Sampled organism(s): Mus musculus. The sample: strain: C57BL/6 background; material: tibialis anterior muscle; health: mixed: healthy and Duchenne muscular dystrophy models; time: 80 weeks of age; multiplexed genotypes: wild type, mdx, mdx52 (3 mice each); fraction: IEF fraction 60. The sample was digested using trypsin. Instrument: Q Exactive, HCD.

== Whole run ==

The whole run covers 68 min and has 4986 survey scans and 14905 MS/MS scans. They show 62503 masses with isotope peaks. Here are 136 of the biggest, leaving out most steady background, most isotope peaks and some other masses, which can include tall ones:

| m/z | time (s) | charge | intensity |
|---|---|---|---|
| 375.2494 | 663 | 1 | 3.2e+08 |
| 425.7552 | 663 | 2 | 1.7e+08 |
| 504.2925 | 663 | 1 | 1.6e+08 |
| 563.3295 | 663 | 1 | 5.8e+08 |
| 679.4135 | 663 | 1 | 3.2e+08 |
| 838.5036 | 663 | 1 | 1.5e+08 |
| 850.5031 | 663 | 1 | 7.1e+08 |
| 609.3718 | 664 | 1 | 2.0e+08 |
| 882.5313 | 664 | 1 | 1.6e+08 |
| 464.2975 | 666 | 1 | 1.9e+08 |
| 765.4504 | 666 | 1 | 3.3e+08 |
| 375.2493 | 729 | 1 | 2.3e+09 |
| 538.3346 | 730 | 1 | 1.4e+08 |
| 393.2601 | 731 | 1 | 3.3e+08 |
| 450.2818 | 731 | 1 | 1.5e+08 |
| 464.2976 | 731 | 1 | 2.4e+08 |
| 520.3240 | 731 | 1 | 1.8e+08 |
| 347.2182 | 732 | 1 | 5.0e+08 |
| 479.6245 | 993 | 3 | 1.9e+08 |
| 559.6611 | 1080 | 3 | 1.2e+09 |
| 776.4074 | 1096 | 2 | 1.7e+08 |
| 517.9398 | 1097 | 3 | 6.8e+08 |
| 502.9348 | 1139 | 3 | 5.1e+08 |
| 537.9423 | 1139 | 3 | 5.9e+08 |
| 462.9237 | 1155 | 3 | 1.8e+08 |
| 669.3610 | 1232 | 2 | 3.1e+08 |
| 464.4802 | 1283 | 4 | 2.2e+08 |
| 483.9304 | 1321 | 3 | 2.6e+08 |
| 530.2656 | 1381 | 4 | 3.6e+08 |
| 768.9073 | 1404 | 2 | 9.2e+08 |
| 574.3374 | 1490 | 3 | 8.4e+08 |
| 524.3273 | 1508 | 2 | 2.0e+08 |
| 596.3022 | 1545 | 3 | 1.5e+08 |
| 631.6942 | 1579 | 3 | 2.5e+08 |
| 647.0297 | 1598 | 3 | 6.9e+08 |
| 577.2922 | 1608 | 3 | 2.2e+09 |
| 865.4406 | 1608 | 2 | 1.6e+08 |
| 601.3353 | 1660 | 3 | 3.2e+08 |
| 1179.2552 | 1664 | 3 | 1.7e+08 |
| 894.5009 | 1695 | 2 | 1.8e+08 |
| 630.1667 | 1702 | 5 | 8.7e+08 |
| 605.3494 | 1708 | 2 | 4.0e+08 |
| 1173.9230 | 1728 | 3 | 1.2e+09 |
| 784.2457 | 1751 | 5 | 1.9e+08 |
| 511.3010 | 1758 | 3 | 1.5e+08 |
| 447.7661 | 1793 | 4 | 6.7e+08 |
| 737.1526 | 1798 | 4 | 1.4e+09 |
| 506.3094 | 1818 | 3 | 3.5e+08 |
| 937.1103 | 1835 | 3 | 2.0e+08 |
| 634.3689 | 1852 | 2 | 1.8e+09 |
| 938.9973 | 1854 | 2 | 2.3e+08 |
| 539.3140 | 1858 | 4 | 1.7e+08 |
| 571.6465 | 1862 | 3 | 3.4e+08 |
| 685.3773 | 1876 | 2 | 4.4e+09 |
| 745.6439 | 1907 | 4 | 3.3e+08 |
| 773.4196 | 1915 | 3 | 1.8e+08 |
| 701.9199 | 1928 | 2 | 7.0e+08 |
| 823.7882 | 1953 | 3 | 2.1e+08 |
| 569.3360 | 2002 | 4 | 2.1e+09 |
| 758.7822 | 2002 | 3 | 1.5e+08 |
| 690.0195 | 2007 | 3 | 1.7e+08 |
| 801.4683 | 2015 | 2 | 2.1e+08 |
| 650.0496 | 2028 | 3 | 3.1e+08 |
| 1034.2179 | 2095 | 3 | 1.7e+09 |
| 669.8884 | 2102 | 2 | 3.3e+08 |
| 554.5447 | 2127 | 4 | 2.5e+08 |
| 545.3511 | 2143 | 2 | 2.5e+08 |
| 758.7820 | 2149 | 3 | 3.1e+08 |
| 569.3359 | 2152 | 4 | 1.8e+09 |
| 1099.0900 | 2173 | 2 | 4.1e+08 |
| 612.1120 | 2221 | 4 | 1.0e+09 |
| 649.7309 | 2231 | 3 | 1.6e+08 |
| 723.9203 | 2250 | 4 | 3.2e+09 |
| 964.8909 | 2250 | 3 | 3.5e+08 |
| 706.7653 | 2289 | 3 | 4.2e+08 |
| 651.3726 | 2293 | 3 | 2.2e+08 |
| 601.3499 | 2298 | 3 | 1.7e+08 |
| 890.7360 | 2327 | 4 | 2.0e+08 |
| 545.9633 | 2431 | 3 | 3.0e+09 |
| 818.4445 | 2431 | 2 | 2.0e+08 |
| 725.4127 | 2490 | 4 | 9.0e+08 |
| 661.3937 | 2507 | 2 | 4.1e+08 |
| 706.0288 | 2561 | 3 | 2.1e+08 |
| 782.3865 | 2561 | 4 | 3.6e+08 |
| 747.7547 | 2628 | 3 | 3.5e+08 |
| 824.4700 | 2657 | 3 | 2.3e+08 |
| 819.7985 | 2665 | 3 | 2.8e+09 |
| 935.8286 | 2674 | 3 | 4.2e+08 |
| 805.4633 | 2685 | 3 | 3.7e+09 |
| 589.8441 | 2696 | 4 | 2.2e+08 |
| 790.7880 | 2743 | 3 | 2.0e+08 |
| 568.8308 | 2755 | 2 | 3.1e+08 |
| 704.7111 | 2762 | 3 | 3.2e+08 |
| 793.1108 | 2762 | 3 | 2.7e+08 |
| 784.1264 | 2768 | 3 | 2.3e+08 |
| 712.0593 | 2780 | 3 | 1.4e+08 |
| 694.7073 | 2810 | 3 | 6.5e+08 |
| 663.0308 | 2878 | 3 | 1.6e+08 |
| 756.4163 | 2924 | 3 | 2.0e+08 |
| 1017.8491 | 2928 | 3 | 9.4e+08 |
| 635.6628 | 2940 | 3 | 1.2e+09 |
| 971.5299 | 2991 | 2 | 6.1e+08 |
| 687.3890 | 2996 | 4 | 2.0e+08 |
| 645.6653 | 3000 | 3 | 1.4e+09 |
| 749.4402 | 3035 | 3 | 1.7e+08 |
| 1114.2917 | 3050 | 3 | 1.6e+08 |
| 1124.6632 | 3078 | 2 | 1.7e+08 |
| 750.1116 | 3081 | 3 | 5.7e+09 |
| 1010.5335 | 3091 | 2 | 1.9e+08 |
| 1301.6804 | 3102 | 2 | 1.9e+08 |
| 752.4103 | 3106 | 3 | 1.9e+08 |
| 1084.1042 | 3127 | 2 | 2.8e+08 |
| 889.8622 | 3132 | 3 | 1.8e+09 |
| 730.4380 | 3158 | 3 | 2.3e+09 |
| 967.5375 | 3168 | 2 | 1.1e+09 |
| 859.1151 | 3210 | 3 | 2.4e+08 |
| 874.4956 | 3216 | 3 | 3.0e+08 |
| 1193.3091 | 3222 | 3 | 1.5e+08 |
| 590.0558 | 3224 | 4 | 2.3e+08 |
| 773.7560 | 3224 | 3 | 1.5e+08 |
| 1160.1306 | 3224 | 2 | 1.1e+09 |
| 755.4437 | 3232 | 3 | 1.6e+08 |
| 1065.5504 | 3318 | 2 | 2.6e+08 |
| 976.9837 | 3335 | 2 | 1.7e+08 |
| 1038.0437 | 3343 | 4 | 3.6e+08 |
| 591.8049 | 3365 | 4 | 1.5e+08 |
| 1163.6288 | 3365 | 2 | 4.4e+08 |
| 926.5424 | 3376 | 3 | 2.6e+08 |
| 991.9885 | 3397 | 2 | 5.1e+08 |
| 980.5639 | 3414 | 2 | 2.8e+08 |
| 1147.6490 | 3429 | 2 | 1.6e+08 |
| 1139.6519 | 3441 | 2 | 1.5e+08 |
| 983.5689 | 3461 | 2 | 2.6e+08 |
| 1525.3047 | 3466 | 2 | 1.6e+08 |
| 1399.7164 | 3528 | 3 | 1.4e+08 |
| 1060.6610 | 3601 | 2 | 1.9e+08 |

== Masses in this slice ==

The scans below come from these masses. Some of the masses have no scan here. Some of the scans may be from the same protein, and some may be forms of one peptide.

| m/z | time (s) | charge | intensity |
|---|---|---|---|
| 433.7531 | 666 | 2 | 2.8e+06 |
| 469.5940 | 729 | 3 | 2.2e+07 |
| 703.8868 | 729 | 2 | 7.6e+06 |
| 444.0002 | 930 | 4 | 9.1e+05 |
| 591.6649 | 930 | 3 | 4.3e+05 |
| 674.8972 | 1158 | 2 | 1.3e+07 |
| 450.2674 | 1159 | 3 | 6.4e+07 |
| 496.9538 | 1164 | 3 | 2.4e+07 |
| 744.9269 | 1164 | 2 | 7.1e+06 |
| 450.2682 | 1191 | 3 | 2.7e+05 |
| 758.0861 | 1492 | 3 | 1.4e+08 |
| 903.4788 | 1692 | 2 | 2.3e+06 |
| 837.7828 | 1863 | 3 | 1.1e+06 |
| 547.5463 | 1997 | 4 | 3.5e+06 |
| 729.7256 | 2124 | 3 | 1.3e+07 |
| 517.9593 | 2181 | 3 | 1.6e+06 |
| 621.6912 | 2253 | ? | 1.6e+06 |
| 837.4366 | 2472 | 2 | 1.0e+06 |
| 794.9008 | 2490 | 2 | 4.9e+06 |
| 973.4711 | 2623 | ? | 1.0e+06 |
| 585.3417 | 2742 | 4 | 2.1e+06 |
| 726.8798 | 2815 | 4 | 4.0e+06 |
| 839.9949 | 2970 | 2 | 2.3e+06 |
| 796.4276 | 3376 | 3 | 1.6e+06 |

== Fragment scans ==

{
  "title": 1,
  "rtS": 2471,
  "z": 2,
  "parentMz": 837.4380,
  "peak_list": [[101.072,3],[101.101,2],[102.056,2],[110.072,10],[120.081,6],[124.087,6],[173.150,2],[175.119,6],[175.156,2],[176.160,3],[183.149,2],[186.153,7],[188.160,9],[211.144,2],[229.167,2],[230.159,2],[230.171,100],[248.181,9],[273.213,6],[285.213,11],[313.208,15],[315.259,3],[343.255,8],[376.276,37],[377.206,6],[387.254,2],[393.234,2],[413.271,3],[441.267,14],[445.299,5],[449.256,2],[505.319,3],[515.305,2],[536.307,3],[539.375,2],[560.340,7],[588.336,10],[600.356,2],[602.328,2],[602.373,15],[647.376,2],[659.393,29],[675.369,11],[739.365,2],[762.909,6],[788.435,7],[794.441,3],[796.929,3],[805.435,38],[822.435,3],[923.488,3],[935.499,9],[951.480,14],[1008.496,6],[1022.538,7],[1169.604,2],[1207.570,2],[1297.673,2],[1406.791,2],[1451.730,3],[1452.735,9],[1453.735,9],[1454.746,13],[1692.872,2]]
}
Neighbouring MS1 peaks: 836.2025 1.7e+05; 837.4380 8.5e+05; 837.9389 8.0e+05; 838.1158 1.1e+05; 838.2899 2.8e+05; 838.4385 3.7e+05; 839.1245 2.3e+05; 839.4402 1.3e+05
ID: (+229.16)-M(+15.99)QFSFEGPEK(+229.16)
Conf.: 0.99
From: IQ motif and SEC7 domain-containing protein 1 (Iqsec1, Q8R0S2)
Fragment annotation: 101.072: imm(Q), 102.056: imm(E), 120.081: imm(F), 230.171: cleaved tag, 376.276: y1, 377.206: b1, 441.267: b2-CH4SO, 505.319: y2, 588.336: b3-CH4SO, 602.373: y3, 659.393: y4, 675.369: b4-CH4SO, 739.365: b4, 788.435: y5, 805.435: precursor-CH4SO²⁺, 822.435: b5-CH4SO, 935.499: y6, 951.480: b6-CH4SO, 1008.496: b7-CH4SO, 1022.538: y7, 1169.604: y8, 1297.673: y9

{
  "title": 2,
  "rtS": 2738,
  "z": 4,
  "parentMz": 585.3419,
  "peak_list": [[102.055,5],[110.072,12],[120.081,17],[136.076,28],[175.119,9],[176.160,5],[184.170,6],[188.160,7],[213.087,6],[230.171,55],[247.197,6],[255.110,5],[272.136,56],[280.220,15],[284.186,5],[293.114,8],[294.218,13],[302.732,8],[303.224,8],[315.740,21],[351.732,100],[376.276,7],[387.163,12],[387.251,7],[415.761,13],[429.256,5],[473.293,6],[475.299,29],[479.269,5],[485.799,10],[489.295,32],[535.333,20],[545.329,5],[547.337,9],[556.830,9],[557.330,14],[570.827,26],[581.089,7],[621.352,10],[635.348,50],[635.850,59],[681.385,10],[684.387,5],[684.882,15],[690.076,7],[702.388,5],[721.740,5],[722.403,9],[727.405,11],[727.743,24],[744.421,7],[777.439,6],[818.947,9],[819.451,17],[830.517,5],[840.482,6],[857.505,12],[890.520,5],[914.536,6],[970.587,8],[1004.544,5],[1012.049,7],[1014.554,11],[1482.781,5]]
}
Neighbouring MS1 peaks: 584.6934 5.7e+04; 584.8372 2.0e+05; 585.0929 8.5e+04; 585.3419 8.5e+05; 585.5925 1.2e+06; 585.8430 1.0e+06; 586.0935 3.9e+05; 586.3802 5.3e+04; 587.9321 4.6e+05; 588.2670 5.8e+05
ID: (+229.16)-K(+229.16)DAGFYEVILK(+229.16)DD(-18.01)R
Conf.: 0.90
From: Myomesin-1 (Myom1, Q62234)
Fragment annotation: 102.055: imm(E), 120.081: imm(F), 136.076: imm(Y), 175.119: y1, 230.171: cleaved tag, 255.110: y2-NH3, 272.136: y2, 293.114: int(YE), 294.218: b1²⁺, 351.732: b2²⁺, 387.163: y3, 387.251: b3²⁺, 415.761: b4²⁺, 429.256: y5²⁺, 473.293: int(K(+229.16)D), 485.799: y6²⁺, 489.295: b5²⁺, 535.333: y7²⁺, 570.827: b6²⁺, 581.089: precursor-NH3⁴⁺, 635.348: b7²⁺, 635.850: b7²⁺+i, 681.385: y9²⁺, 684.882: b8²⁺, 744.421: y4, 818.947: y12²⁺, 819.451: y12²⁺+i, 830.517: b4, 840.482: y5-NH3, 857.505: y5, 970.587: y6

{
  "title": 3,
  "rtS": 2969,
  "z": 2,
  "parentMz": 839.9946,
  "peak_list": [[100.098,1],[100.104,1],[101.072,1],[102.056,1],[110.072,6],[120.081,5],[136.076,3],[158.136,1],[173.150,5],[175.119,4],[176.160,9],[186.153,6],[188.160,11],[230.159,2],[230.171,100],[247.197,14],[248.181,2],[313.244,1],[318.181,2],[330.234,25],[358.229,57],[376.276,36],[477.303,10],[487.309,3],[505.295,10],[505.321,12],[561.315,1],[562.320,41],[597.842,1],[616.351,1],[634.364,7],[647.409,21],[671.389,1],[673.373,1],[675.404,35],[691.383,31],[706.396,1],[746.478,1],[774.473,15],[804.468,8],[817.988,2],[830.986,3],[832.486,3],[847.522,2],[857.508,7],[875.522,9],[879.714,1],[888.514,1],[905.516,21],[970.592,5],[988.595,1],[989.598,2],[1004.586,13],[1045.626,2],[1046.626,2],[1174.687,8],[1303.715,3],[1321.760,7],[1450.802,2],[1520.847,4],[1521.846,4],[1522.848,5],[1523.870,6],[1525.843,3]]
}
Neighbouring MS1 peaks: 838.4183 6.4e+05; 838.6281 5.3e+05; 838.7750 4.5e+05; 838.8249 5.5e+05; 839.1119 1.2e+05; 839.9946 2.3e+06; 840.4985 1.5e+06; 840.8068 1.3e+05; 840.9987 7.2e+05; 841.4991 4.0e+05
ID: (+229.16)-QFGIVTIGEEK(+229.16)
Conf.: 0.99
From: Neuronal membrane glycoprotein M6-a (Gpm6a, P35802)
Fragment annotation: 101.072: imm(Q), 102.056: imm(E), 120.081: imm(F), 230.171: cleaved tag, 318.181: int(FGI), 330.234: a1, 358.229: b1, 376.276: y1, 477.303: a2, 487.309: y2-H2O, 505.295: b2, 505.321: y2, 562.320: b3, 616.351: y3-H2O, 634.364: y3, 647.409: a4, 673.373: y4-H2O, 675.404: b4, 691.383: y4, 746.478: a5, 774.473: b5, 804.468: y5, 830.986: precursor-H2O²⁺, 847.522: a6, 857.508: b6-H2O, 875.522: b6, 905.516: y6, 970.592: b7-H2O, 1004.586: y7, 1045.626: b8, 1046.626: b8+i, 1303.715: b10, 1321.760: y10

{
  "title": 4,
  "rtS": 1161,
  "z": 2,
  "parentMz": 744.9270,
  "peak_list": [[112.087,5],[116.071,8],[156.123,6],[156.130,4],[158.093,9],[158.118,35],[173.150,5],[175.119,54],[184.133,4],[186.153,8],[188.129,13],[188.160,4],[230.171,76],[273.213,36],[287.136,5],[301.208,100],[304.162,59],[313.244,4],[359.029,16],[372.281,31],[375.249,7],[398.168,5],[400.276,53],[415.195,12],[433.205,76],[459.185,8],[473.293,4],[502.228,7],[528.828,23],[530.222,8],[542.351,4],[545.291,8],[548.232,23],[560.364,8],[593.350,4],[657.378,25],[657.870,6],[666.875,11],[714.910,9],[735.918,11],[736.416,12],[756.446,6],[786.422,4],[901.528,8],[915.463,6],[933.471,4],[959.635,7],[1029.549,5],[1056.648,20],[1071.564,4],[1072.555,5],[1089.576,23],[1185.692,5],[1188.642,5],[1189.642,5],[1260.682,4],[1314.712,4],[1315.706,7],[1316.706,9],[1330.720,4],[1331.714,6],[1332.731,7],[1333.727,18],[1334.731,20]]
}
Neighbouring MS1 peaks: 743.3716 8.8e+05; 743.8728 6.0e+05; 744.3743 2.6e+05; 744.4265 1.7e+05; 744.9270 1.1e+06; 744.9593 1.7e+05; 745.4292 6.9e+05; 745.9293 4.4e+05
ID: (+229.16)-AVPSK(+229.16)N(+0.98)EER
Conf.: 0.99
From: Isoform 2 of Aspartyl/asparaginyl beta-hydroxylase (Asph, Q8BSY0-2) (or a close relative)
Fragment annotation: 112.087: imm(R-NH3), 158.093: y1-NH3, 175.119: y1, 230.171: cleaved tag, 273.213: a1, 287.136: y2-NH3, 301.208: b1, 304.162: y2, 372.281: a2, 400.276: b2, 415.195: y3-H2O, 433.205: y3, 473.293: int(K(+229.16)N(+0.98)), 528.828: b6²⁺, 530.222: y4-H2O, 542.351: int(PSK(+229.16)), 545.291: y7²⁺, 548.232: y4, 593.350: b7²⁺, 657.378: int(PSK(+229.16)N(+0.98)), 657.870: b8²⁺, 735.918: precursor-H2O²⁺, 736.416: precursor-NH3²⁺, 786.422: int(PSK(+229.16)N(+0.98)E), 915.463: int(PSK(+229.16)N(+0.98)EE), 1056.648: b6, 1071.564: y7-H2O, 1072.555: y7-NH3, 1089.576: y7, 1185.692: b7, 1188.642: y8, 1189.642: y8+i

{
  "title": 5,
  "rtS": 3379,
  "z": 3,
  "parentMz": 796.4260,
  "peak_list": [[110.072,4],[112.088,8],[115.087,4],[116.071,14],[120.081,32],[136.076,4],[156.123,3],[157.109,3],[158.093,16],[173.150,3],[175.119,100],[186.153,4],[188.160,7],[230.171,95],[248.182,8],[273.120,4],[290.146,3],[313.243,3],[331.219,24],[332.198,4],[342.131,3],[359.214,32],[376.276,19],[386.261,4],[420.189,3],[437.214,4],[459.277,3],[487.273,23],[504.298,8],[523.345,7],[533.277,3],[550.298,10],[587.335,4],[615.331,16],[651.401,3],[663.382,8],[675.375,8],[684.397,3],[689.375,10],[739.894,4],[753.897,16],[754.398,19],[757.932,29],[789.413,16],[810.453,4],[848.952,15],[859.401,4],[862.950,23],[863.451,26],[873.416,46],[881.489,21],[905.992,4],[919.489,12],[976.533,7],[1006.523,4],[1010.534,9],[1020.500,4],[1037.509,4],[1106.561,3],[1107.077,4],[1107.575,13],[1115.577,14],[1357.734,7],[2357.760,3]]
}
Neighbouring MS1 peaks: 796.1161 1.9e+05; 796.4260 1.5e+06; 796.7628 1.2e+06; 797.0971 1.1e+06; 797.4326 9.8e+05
ID: (+229.16)-EQQE(+14.02)DFK(+229.16)EAFLLFDR
Conf.: 0.70
Close rivals: (+229.16)-EQQED(+14.02)FK(+229.16)EAFLLFDR, probability 0.15
Localization is not certain.
From: Myosin light chain 1/3, skeletal muscle isoform (Myl1, P05977)
Fragment annotation for the leading candidate: 112.088: imm(R-NH3), 120.081: imm(F), 157.109: y1-H2O, 158.093: y1-NH3, 175.119: y1, 230.171: cleaved tag, 273.120: y2-NH3, 290.146: y2, 331.219: a1, 332.198: y5²⁺, 359.214: b1, 420.189: y3-NH3, 437.214: y3, 459.277: a2, 487.273: b2, 533.277: y4-NH3, 550.298: y4, 587.335: a3, 615.331: b3, 663.382: y5, 684.397: y9²⁺, 689.375: b7²⁺, 753.897: b8²⁺, 754.398: b8²⁺+i, 757.932: y10²⁺, 789.413: b9²⁺, 810.453: y6, 862.950: b10²⁺, 863.451: b10²⁺+i, 873.416: b5, 881.489: y7, 919.489: b11²⁺, 1006.523: y14-NH3²⁺, 1010.534: y8, 1107.077: b14²⁺

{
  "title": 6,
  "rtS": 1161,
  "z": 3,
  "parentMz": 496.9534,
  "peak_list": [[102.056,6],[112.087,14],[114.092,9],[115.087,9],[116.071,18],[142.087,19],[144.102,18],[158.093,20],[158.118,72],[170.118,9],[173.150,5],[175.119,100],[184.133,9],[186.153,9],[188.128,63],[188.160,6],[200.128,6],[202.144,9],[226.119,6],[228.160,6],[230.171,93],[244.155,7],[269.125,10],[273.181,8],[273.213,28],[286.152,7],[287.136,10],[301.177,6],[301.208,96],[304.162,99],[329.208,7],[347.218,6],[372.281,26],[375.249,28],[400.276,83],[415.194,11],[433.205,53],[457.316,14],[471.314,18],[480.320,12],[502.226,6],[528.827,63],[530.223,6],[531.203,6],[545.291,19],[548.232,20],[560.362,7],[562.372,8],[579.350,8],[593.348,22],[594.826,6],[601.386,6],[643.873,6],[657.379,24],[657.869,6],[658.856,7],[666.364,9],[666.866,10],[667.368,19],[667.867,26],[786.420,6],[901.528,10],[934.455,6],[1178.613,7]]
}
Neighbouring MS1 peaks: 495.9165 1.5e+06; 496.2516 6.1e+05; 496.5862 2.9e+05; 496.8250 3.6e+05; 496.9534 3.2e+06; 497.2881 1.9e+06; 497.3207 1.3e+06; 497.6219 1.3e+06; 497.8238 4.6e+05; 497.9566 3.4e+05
Same neutral mass as scan 4, in a different charge state and at about the same time. Shared peaks include scan 4's b6²⁺, b7²⁺, b8²⁺, y1, y2, y3, y4 and y7²⁺.
ID: (+229.16)-AVPSK(+229.16)N(+0.98)EER
Conf.: 0.99
From: Isoform 2 of Aspartyl/asparaginyl beta-hydroxylase (Asph, Q8BSY0-2) (or a close relative)
Fragment annotation: 102.056: imm(E), 112.087: imm(R-NH3), 158.093: y1-NH3, 175.119: y1, 230.171: cleaved tag, 273.213: a1, 286.152: y2-H2O, 287.136: y2-NH3, 301.208: b1, 304.162: y2, 372.281: a2, 400.276: b2, 415.194: y3-H2O, 433.205: y3, 471.314: b5²⁺, 528.827: b6²⁺, 530.223: y4-H2O, 531.203: y4-NH3, 545.291: y7²⁺, 548.232: y4, 593.348: b7²⁺, 594.826: y8²⁺, 657.379: int(PSK(+229.16)N(+0.98)), 657.869: b8²⁺, 786.420: int(PSK(+229.16)N(+0.98)E)

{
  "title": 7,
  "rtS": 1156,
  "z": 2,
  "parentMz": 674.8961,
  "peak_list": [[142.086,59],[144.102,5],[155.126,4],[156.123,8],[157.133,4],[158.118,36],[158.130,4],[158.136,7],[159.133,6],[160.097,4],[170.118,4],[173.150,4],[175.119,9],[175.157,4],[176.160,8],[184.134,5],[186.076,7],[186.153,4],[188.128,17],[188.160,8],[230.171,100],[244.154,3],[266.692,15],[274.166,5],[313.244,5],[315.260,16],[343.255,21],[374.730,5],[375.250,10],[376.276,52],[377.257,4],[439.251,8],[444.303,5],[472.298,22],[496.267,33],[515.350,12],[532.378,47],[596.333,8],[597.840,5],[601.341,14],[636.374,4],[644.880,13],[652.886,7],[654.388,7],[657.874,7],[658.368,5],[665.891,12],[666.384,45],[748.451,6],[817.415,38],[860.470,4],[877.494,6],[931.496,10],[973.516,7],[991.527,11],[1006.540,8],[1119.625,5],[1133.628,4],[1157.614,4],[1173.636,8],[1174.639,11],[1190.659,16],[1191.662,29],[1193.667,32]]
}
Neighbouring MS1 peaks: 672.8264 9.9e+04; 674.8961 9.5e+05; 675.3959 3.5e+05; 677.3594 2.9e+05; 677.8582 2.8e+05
ID: (+229.16)-LEETDRK(+229.16)
Conf.: 0.95
From: Glutamine--tRNA ligase (Qars1, Q8BML9)
Fragment annotation: 230.171: cleaved tag, 315.260: a1, 343.255: b1, 374.730: y4²⁺, 376.276: y1, 439.251: y5²⁺, 444.303: a2, 472.298: b2, 515.350: y2-NH3, 532.378: y2, 601.341: b3, 665.891: precursor-H2O²⁺, 666.384: precursor-NH3²⁺, 748.451: y4, 817.415: b5, 860.470: y5-NH3, 877.494: y5, 973.516: b6, 1006.540: y6

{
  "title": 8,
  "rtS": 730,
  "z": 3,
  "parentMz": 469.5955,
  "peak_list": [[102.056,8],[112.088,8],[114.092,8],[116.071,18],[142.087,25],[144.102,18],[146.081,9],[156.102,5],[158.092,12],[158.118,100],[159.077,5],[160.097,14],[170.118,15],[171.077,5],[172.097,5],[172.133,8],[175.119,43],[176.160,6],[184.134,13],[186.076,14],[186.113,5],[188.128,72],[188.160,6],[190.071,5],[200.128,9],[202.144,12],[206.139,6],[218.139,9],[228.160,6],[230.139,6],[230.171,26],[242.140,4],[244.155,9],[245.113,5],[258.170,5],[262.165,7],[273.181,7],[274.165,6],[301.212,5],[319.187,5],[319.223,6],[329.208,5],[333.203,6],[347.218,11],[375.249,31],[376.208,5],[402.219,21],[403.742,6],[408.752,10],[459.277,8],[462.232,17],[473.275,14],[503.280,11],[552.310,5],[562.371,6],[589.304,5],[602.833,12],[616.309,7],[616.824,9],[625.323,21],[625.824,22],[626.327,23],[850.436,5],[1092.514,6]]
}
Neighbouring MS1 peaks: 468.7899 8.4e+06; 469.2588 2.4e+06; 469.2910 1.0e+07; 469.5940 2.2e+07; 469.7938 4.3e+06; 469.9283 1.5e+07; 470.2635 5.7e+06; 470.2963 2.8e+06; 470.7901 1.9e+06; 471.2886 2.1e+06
ID: (+229.16)-GDK(+229.16)GETGER
Conf.: 0.95
From: Collagen alpha-1(III) chain (Col3a1, P08121)
Fragment annotation: 102.056: imm(E), 112.088: imm(R-NH3), 158.092: y1-NH3, 175.119: y1, 230.171: cleaved tag, 402.219: b2, 408.752: b4²⁺, 462.232: y4, 473.275: b5²⁺, 503.280: y7²⁺, 552.310: b7²⁺, 616.824: b8²⁺

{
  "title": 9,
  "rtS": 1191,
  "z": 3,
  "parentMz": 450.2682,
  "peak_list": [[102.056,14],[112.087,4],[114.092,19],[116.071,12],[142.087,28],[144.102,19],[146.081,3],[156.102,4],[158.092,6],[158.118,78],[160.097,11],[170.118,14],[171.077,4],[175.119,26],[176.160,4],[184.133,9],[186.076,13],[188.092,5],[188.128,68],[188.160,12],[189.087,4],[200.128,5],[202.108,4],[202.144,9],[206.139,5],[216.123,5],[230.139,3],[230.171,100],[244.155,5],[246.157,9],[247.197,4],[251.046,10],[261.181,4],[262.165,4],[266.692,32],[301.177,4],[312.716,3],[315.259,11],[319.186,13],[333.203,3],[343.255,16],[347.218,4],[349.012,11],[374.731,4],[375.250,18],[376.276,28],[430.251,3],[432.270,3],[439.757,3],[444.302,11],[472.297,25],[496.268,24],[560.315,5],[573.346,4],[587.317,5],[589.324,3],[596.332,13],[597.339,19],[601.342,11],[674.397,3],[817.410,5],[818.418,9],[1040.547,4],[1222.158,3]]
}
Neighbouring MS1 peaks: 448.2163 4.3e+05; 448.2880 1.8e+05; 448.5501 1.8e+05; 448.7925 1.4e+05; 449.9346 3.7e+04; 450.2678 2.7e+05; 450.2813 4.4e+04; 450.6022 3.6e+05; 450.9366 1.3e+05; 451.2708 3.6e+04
The same neutral mass as scan 7, in a different charge state. The peaks in common include scan 7's b1, b2, b3, b5, y1 and y4²⁺.
ID: (+229.16)-LEETDRK(+229.16)
Conf.: 0.95
From: Glutamine--tRNA ligase (Qars1, Q8BML9)
Fragment annotation: 102.056: imm(E), 112.087: imm(R-NH3), 230.171: cleaved tag, 266.692: y2²⁺, 315.259: a1, 343.255: b1, 374.731: y4²⁺, 376.276: y1, 430.251: y5-H2O²⁺, 444.302: a2, 472.297: b2, 573.346: a3, 601.342: b3, 817.410: b5

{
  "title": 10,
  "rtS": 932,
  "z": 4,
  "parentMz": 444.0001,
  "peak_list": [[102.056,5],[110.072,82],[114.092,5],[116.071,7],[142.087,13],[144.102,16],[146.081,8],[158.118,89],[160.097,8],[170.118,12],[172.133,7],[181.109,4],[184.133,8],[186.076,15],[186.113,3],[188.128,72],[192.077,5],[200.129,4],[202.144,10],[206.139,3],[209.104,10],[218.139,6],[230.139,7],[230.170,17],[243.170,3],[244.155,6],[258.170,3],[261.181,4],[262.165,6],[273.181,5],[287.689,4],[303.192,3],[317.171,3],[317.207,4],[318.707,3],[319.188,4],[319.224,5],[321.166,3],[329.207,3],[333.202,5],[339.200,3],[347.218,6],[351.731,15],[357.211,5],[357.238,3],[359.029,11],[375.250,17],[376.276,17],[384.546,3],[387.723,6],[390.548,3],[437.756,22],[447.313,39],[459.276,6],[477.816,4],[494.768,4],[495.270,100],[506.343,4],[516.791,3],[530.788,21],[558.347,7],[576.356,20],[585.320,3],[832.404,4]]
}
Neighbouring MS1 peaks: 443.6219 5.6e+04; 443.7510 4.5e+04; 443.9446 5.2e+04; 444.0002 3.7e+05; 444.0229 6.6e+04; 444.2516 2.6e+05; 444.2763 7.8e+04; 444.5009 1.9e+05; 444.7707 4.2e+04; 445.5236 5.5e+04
ID: (+229.16)-K(+229.16)DGDDAHEAK(+229.16)
Conf.: 0.99
From: Integrin alpha-6 (Itga6, Q61739)
Fragment annotation: 102.056: imm(E), 110.072: imm(H), 181.109: int(AH-CO), 209.104: int(AH), 230.170: cleaved tag, 351.731: b2²⁺, 357.211: y4²⁺, 376.276: y1, 437.756: b4²⁺, 447.313: y2, 495.270: b5²⁺, 530.788: b6²⁺, 558.347: y3-H2O, 576.356: y3

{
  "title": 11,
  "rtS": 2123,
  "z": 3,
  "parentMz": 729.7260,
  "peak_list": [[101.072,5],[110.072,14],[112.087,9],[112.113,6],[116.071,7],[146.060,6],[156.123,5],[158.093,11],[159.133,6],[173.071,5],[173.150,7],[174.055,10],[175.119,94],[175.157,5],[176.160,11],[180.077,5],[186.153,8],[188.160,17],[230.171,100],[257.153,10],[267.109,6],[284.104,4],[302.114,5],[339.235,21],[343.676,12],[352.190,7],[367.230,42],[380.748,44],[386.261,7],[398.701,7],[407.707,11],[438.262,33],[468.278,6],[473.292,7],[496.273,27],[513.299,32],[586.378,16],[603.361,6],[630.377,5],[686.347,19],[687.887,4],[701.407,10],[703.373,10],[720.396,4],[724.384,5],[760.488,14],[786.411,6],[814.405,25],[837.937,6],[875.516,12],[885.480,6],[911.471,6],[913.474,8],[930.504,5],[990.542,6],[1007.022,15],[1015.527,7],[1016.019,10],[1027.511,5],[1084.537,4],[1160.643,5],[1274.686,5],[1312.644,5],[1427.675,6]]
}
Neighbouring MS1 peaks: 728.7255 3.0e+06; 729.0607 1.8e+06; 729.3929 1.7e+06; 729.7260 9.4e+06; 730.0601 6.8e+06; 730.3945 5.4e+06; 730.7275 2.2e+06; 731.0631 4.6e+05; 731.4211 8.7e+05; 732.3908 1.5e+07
ID: (+229.16)-HEW(+3.99)QVNGLDDIK(+229.16)DR
Conf.: 0.90
From: Cofilin-2 (Cfl2, P45591)
Fragment annotation: 101.072: imm(Q), 110.072: imm(H), 112.087: imm(R-NH3), 158.093: y1-NH3, 175.119: y1, 230.171: cleaved tag, 339.235: a1, 343.676: b3²⁺, 367.230: b1, 380.748: y4²⁺, 398.701: b4-H2O²⁺, 407.707: b4²⁺, 438.262: y5²⁺, 468.278: a2, 473.292: int(K(+229.16)D), 496.273: b2, 586.378: int(DIK(+229.16)), 630.377: y3-NH3, 686.347: b3, 701.407: int(DDIK(+229.16)), 760.488: y4, 786.411: a4, 814.405: b4, 837.937: y12-NH3²⁺, 875.516: y5, 885.480: a5, 913.474: b5, 990.542: y6, 1007.022: b13²⁺, 1027.511: b6, 1084.537: b7, 1160.643: y8, 1274.686: y9, 1312.644: b9, 1427.675: b10

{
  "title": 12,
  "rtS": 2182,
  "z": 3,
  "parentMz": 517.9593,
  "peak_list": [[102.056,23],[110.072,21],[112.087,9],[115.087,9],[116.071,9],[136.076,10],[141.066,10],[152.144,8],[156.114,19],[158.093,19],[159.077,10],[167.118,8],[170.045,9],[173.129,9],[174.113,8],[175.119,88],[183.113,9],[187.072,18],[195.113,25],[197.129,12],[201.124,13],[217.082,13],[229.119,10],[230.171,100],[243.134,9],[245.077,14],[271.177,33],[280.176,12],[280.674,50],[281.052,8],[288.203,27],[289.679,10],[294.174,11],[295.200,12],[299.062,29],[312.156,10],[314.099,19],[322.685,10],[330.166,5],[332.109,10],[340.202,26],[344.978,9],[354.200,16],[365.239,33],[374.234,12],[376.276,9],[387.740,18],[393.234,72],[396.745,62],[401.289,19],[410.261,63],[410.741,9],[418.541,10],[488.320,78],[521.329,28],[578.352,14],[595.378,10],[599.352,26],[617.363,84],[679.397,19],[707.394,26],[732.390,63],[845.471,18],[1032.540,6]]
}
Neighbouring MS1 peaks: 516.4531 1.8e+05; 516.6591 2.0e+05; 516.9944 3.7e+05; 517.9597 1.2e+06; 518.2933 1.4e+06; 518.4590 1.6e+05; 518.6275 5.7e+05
ID: YK(+229.16)GELDESLLR
Conf.: 0.99
From: Myomesin-1 (Myom1, Q62234)
Fragment annotation: 102.056: imm(E), 112.087: imm(R-NH3), 136.076: imm(Y), 158.093: y1-NH3, 159.077: int(GE-CO), 173.129: int(SL-CO), 175.119: y1, 183.113: int(SL-H2O), 187.072: int(GE), 201.124: int(SL), 217.082: int(ES), 229.119: int(LD), 230.171: cleaved tag, 243.134: int(EL), 245.077: int(DE), 271.177: y2-NH3, 280.674: b3-H2O²⁺, 288.203: y2, 289.679: b3²⁺, 312.156: int(ESL-H2O), 314.099: int(DES-H2O), 330.166: int(ESL), 332.109: int(DES), 354.200: b4²⁺, 401.289: y3, 410.741: b5²⁺, 488.320: y4, 521.329: b2, 578.352: b3, 599.352: y5-H2O, 617.363: y5, 679.397: a4, 707.394: b4, 732.390: y6, 845.471: y7

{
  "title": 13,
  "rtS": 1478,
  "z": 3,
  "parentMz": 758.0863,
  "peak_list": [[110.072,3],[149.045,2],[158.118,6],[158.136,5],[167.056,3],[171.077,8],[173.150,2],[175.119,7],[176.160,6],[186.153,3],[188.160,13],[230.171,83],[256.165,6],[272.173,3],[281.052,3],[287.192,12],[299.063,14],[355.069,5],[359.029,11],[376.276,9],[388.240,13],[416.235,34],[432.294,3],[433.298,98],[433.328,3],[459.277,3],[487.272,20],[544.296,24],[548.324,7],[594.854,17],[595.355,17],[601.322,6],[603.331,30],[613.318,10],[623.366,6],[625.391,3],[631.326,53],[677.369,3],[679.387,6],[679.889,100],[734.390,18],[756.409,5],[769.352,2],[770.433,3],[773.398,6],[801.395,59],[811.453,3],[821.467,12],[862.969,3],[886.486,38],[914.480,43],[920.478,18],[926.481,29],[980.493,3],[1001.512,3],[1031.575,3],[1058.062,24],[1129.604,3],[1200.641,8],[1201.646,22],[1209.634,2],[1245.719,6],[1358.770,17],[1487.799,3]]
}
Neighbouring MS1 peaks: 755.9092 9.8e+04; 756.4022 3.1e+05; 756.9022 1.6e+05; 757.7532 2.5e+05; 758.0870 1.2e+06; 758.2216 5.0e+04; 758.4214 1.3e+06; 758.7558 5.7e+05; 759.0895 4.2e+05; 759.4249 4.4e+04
ID: (+229.16)-GEAGSP(+15.99)GIP(+15.99)GPK(+229.16)GEDGK(+229.16)
Conf.: 0.75
Close rivals: another sequence or form, probability 0.25
From: Collagen alpha-1(III) chain (Col3a1, P08121), if the peptide is right
Fragment annotation: 171.077: int(P(+15.99)G), 230.171: cleaved tag, 287.192: b1, 376.276: y1, 388.240: a2, 416.235: b2, 433.298: y2, 459.277: a3, 487.272: b3, 544.296: b4, 548.324: y3, 594.854: y7²⁺, 595.355: y7²⁺+i, 603.331: a5, 613.318: b5-H2O, 623.366: y8²⁺, 625.391: int(P(+15.99)GPK(+229.16)), 631.326: b5, 677.369: y4, 679.889: y9²⁺, 734.390: y5, 756.409: int(PK(+229.16)GED), 773.398: a7, 801.395: b7, 811.453: int(P(+15.99)GPK(+229.16)GE), 821.467: y12²⁺, 862.969: b14²⁺, 886.486: a8, 914.480: b8, 920.478: b15²⁺, 1245.719: y8, 1358.770: y9

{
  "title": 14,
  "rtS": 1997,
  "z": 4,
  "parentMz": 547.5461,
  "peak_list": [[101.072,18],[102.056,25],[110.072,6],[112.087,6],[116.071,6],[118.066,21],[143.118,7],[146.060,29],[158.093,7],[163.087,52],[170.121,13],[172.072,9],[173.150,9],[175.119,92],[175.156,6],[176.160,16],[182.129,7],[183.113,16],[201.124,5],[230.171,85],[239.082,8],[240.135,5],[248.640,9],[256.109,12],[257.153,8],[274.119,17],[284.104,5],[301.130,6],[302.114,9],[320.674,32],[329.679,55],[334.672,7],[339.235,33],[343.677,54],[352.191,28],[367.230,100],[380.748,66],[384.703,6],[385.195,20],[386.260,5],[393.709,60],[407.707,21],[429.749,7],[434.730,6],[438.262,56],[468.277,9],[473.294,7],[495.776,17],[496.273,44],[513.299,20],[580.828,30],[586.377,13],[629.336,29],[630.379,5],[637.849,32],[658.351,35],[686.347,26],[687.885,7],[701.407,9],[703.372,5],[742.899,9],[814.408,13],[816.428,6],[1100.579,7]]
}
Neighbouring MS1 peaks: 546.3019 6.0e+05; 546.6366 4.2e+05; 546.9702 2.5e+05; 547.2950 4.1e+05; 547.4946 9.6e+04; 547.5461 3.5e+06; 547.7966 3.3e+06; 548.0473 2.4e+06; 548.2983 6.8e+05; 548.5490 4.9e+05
The same neutral mass as scan 11, in a different charge state, but 2 min earlier. Shared peaks include scan 11's b2, b3, b3²⁺, b4, b4²⁺, y1, y4²⁺ and y5²⁺.
ID: (+229.16)-HEW(+3.99)QVNGLDDIK(+229.16)DR
Conf.: 0.90
From: Cofilin-2 (Cfl2, P45591)
Fragment annotation: 101.072: imm(Q), 102.056: imm(E), 110.072: imm(H), 112.087: imm(R-NH3), 158.093: y1-NH3, 172.072: int(NG), 175.119: y1, 230.171: cleaved tag, 248.640: b2²⁺, 334.672: b3-H2O²⁺, 339.235: a1, 343.677: b3²⁺, 367.230: b1, 380.748: y4²⁺, 407.707: b4²⁺, 429.749: y5-NH3²⁺, 438.262: y5²⁺, 468.277: a2, 473.294: int(K(+229.16)D), 495.776: y6²⁺, 496.273: b2, 580.828: y8²⁺, 586.377: int(DIK(+229.16)), 629.336: y9-NH3²⁺, 630.379: y3-NH3, 637.849: y9²⁺, 658.351: a3, 686.347: b3, 701.407: int(DDIK(+229.16)), 742.899: y11-NH3²⁺, 814.408: b4

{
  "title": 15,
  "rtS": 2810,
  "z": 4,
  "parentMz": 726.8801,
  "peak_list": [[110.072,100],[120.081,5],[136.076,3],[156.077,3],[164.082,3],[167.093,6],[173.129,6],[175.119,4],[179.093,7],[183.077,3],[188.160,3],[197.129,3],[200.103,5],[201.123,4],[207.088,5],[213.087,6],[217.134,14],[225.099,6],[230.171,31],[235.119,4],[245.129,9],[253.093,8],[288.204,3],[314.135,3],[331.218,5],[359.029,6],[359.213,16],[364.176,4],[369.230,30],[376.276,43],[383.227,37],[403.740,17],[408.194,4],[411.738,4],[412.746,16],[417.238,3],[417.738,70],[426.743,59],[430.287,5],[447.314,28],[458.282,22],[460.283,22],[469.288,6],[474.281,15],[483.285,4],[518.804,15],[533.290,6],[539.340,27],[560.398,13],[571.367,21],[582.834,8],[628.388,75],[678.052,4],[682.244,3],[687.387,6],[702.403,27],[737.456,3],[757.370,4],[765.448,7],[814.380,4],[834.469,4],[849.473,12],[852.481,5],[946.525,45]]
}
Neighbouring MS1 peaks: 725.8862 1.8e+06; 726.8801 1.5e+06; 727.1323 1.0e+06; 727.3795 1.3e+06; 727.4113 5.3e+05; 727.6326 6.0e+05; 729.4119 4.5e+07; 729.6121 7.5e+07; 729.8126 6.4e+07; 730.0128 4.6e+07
ID: (+229.16)-EVLGHSIAQLNAEN(+0.98)DHPFYYK(+229.16)
Conf.: 0.70
Close rivals: (+229.16)-EVLGHSIAQLN(+0.98)AENDHPFYYK(+229.16), probability 0.25
Localization is not certain.
From: Kininogen-1 (Kng1, O08677)
Fragment annotation for the leading candidate: 110.072: imm(H), 120.081: imm(F), 136.076: imm(Y), 173.129: int(SI-CO), 200.103: int(AQ), 201.123: int(SI), 207.088: int(HS-H2O), 217.134: int(PF-CO), 225.099: int(HS), 230.171: cleaved tag, 235.119: int(HP), 245.129: int(PF), 253.093: int(DH), 331.218: a1, 359.213: b1, 376.276: y1, 383.227: b5²⁺, 408.194: int(PFY), 417.738: b6-H2O²⁺, 426.743: b6²⁺, 430.287: a2, 458.282: b2, 474.281: b7-H2O²⁺, 483.285: b7²⁺, 518.804: b8²⁺, 539.340: y2, 571.367: b3, 582.834: b9²⁺, 628.388: b4, 687.387: b11-H2O²⁺, 702.403: y3, 737.456: a5, 757.370: y10²⁺, 765.448: b5, 814.380: y11²⁺, 834.469: b6-H2O, 849.473: y4, 852.481: b6, 946.525: y5

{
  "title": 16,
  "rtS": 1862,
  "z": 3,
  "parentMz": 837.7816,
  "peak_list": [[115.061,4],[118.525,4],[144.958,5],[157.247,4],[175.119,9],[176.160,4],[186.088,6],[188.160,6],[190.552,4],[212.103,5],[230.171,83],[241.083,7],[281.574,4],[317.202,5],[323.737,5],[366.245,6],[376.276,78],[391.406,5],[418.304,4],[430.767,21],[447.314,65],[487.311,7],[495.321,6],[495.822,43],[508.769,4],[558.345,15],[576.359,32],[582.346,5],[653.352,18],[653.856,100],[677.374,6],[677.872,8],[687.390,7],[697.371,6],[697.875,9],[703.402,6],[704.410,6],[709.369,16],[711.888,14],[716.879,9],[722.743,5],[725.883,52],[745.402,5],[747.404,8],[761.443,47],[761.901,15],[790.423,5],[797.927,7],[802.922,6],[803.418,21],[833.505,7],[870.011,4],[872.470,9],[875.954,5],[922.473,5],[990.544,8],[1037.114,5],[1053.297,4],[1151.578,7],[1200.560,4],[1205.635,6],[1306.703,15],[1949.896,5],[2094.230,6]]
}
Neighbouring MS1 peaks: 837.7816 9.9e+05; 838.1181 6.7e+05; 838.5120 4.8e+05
ID: (+229.16)-SK(+229.16)GELW(+31.99)DSGATQGQEAK(+229.16)
Conf.: 0.85
Close rivals: another sequence or form, probability 0.15
From: WASH complex subunit 2 (Washc2, Q6PGL7)
Fragment annotation: 186.088: int(QG), 230.171: cleaved tag, 317.202: b1, 366.245: b3²⁺, 376.276: y1, 430.767: b4²⁺, 447.314: y2, 487.311: b5²⁺, 558.345: y3-H2O, 576.359: y3, 653.856: b7²⁺, 687.390: y4-NH3, 697.371: b8²⁺, 697.875: b8²⁺+i, 704.410: y4, 716.879: b9-H2O²⁺, 725.883: b9²⁺, 761.443: y5, 802.922: b11-H2O²⁺, 803.418: b11-NH3²⁺, 872.470: y6-NH3, 875.954: b12²⁺, 990.544: y7, 1205.635: y10, 1306.703: b7

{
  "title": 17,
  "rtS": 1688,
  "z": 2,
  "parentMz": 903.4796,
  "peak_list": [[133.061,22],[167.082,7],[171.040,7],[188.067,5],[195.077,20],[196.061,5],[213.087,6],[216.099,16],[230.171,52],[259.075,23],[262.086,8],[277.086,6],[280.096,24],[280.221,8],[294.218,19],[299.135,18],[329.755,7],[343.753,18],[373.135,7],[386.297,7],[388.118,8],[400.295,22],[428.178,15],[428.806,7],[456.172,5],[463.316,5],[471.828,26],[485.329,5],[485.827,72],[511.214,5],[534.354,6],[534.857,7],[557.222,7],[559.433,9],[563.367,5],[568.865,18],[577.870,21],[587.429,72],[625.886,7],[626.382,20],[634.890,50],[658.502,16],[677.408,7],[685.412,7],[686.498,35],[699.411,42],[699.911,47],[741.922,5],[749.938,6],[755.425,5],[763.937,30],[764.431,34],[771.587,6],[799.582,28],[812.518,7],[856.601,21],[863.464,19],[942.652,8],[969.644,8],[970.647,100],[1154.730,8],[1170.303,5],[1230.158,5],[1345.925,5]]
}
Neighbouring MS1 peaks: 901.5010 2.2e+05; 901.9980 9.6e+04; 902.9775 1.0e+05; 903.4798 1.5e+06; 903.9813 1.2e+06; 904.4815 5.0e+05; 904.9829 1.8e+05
ID: (+229.16)-K(+229.16)VLGNPSNEEM(+15.99)N
Conf.: 0.99
From: Myosin light chain 1/3, skeletal muscle isoform (Myl1, P05977)
Fragment annotation: 133.061: y1, 216.099: y2-CH4SO, 230.171: cleaved tag, 259.075: int(EM(+15.99)-H2O), 262.086: y2-H2O, 277.086: int(EM(+15.99)), 280.096: y2, 299.135: int(NPS), 373.135: int(NEE), 428.178: int(PSNE), 534.354: b6²⁺, 534.857: b6²⁺+i, 557.222: int(PSNEE), 559.433: a1, 568.865: b7-H2O²⁺, 577.870: b7²⁺, 587.429: b1, 625.886: b8-H2O²⁺, 626.382: b8-NH3²⁺, 634.890: b8²⁺, 658.502: a2, 686.498: b2, 699.411: b9²⁺, 699.911: b9²⁺+i, 755.425: b10-NH3²⁺, 763.937: b10²⁺, 771.587: a3, 799.582: b3, 856.601: b4, 942.652: a5, 970.647: b5, 1154.730: b7

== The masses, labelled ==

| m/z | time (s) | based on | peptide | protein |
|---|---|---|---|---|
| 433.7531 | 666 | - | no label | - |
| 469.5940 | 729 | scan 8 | (+229.16)-GDK(+229.16)GETGER | Col3a1 |
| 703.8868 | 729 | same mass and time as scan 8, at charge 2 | (+229.16)-GDK(+229.16)GETGER | Col3a1 |
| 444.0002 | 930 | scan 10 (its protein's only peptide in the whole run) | (+229.16)-K(+229.16)DGDDAHEAK(+229.16) | Itga6 (rests on one peptide) |
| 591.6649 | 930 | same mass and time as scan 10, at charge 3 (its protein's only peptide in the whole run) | (+229.16)-K(+229.16)DGDDAHEAK(+229.16) | Itga6 (rests on one peptide) |
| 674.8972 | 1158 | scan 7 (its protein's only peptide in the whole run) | (+229.16)-LEETDRK(+229.16) | Qars1 (rests on one peptide) |
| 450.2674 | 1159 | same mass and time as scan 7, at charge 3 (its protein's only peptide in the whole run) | (+229.16)-LEETDRK(+229.16) | Qars1 (rests on one peptide) |
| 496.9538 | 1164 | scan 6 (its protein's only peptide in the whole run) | (+229.16)-AVPSK(+229.16)N(+0.98)EER | Asph (or a close relative) (rests on one peptide) |
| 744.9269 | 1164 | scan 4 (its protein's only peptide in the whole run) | (+229.16)-AVPSK(+229.16)N(+0.98)EER | Asph (or a close relative) (rests on one peptide) |
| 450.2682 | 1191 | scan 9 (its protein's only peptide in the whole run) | (+229.16)-LEETDRK(+229.16) | Qars1 (rests on one peptide) |
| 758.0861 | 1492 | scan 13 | (+229.16)-GEAGSP(+15.99)GIP(+15.99)GPK(+229.16)GEDGK(+229.16) (uncertain) | Col3a1, if the peptide is right |
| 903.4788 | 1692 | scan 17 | (+229.16)-K(+229.16)VLGNPSNEEM(+15.99)N | Myl1 |
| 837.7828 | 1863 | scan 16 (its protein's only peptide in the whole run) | (+229.16)-SK(+229.16)GELW(+31.99)DSGATQGQEAK(+229.16) | Washc2 (rests on one peptide) |
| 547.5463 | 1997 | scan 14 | (+229.16)-HEW(+3.99)QVNGLDDIK(+229.16)DR | Cfl2 |
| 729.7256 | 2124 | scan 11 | (+229.16)-HEW(+3.99)QVNGLDDIK(+229.16)DR | Cfl2 |
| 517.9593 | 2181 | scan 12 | YK(+229.16)GELDESLLR | Myom1 |
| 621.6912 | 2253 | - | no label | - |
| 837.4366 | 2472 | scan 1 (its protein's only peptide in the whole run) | (+229.16)-M(+15.99)QFSFEGPEK(+229.16) | Iqsec1 (rests on one peptide) |
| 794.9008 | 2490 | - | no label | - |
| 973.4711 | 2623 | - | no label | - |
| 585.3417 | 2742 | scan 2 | (+229.16)-K(+229.16)DAGFYEVILK(+229.16)DD(-18.01)R | Myom1 |
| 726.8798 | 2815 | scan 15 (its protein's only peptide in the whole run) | (+229.16)-EVLGHSIAQLNAEN(+0.98)DHPFYYK(+229.16) (site uncertain) | Kng1 (rests on one peptide) |
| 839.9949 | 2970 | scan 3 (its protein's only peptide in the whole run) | (+229.16)-QFGIVTIGEEK(+229.16) | Gpm6a (rests on one peptide) |
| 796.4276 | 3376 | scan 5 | (+229.16)-EQQE(+14.02)DFK(+229.16)EAFLLFDR (site uncertain) | Myl1 |

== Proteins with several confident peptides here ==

- Scans 2 and 12: 2 peptides of Myomesin-1 (Myom1, Q62234). These scans cover residues 353-363 and 1403-1416 of its 1667 residues.
- Scans 5 and 17: 2 peptides of Myosin light chain 1/3, skeletal muscle isoform (Myl1, P05977). These scans cover residues 44-58 and 87-98 of its 188 residues.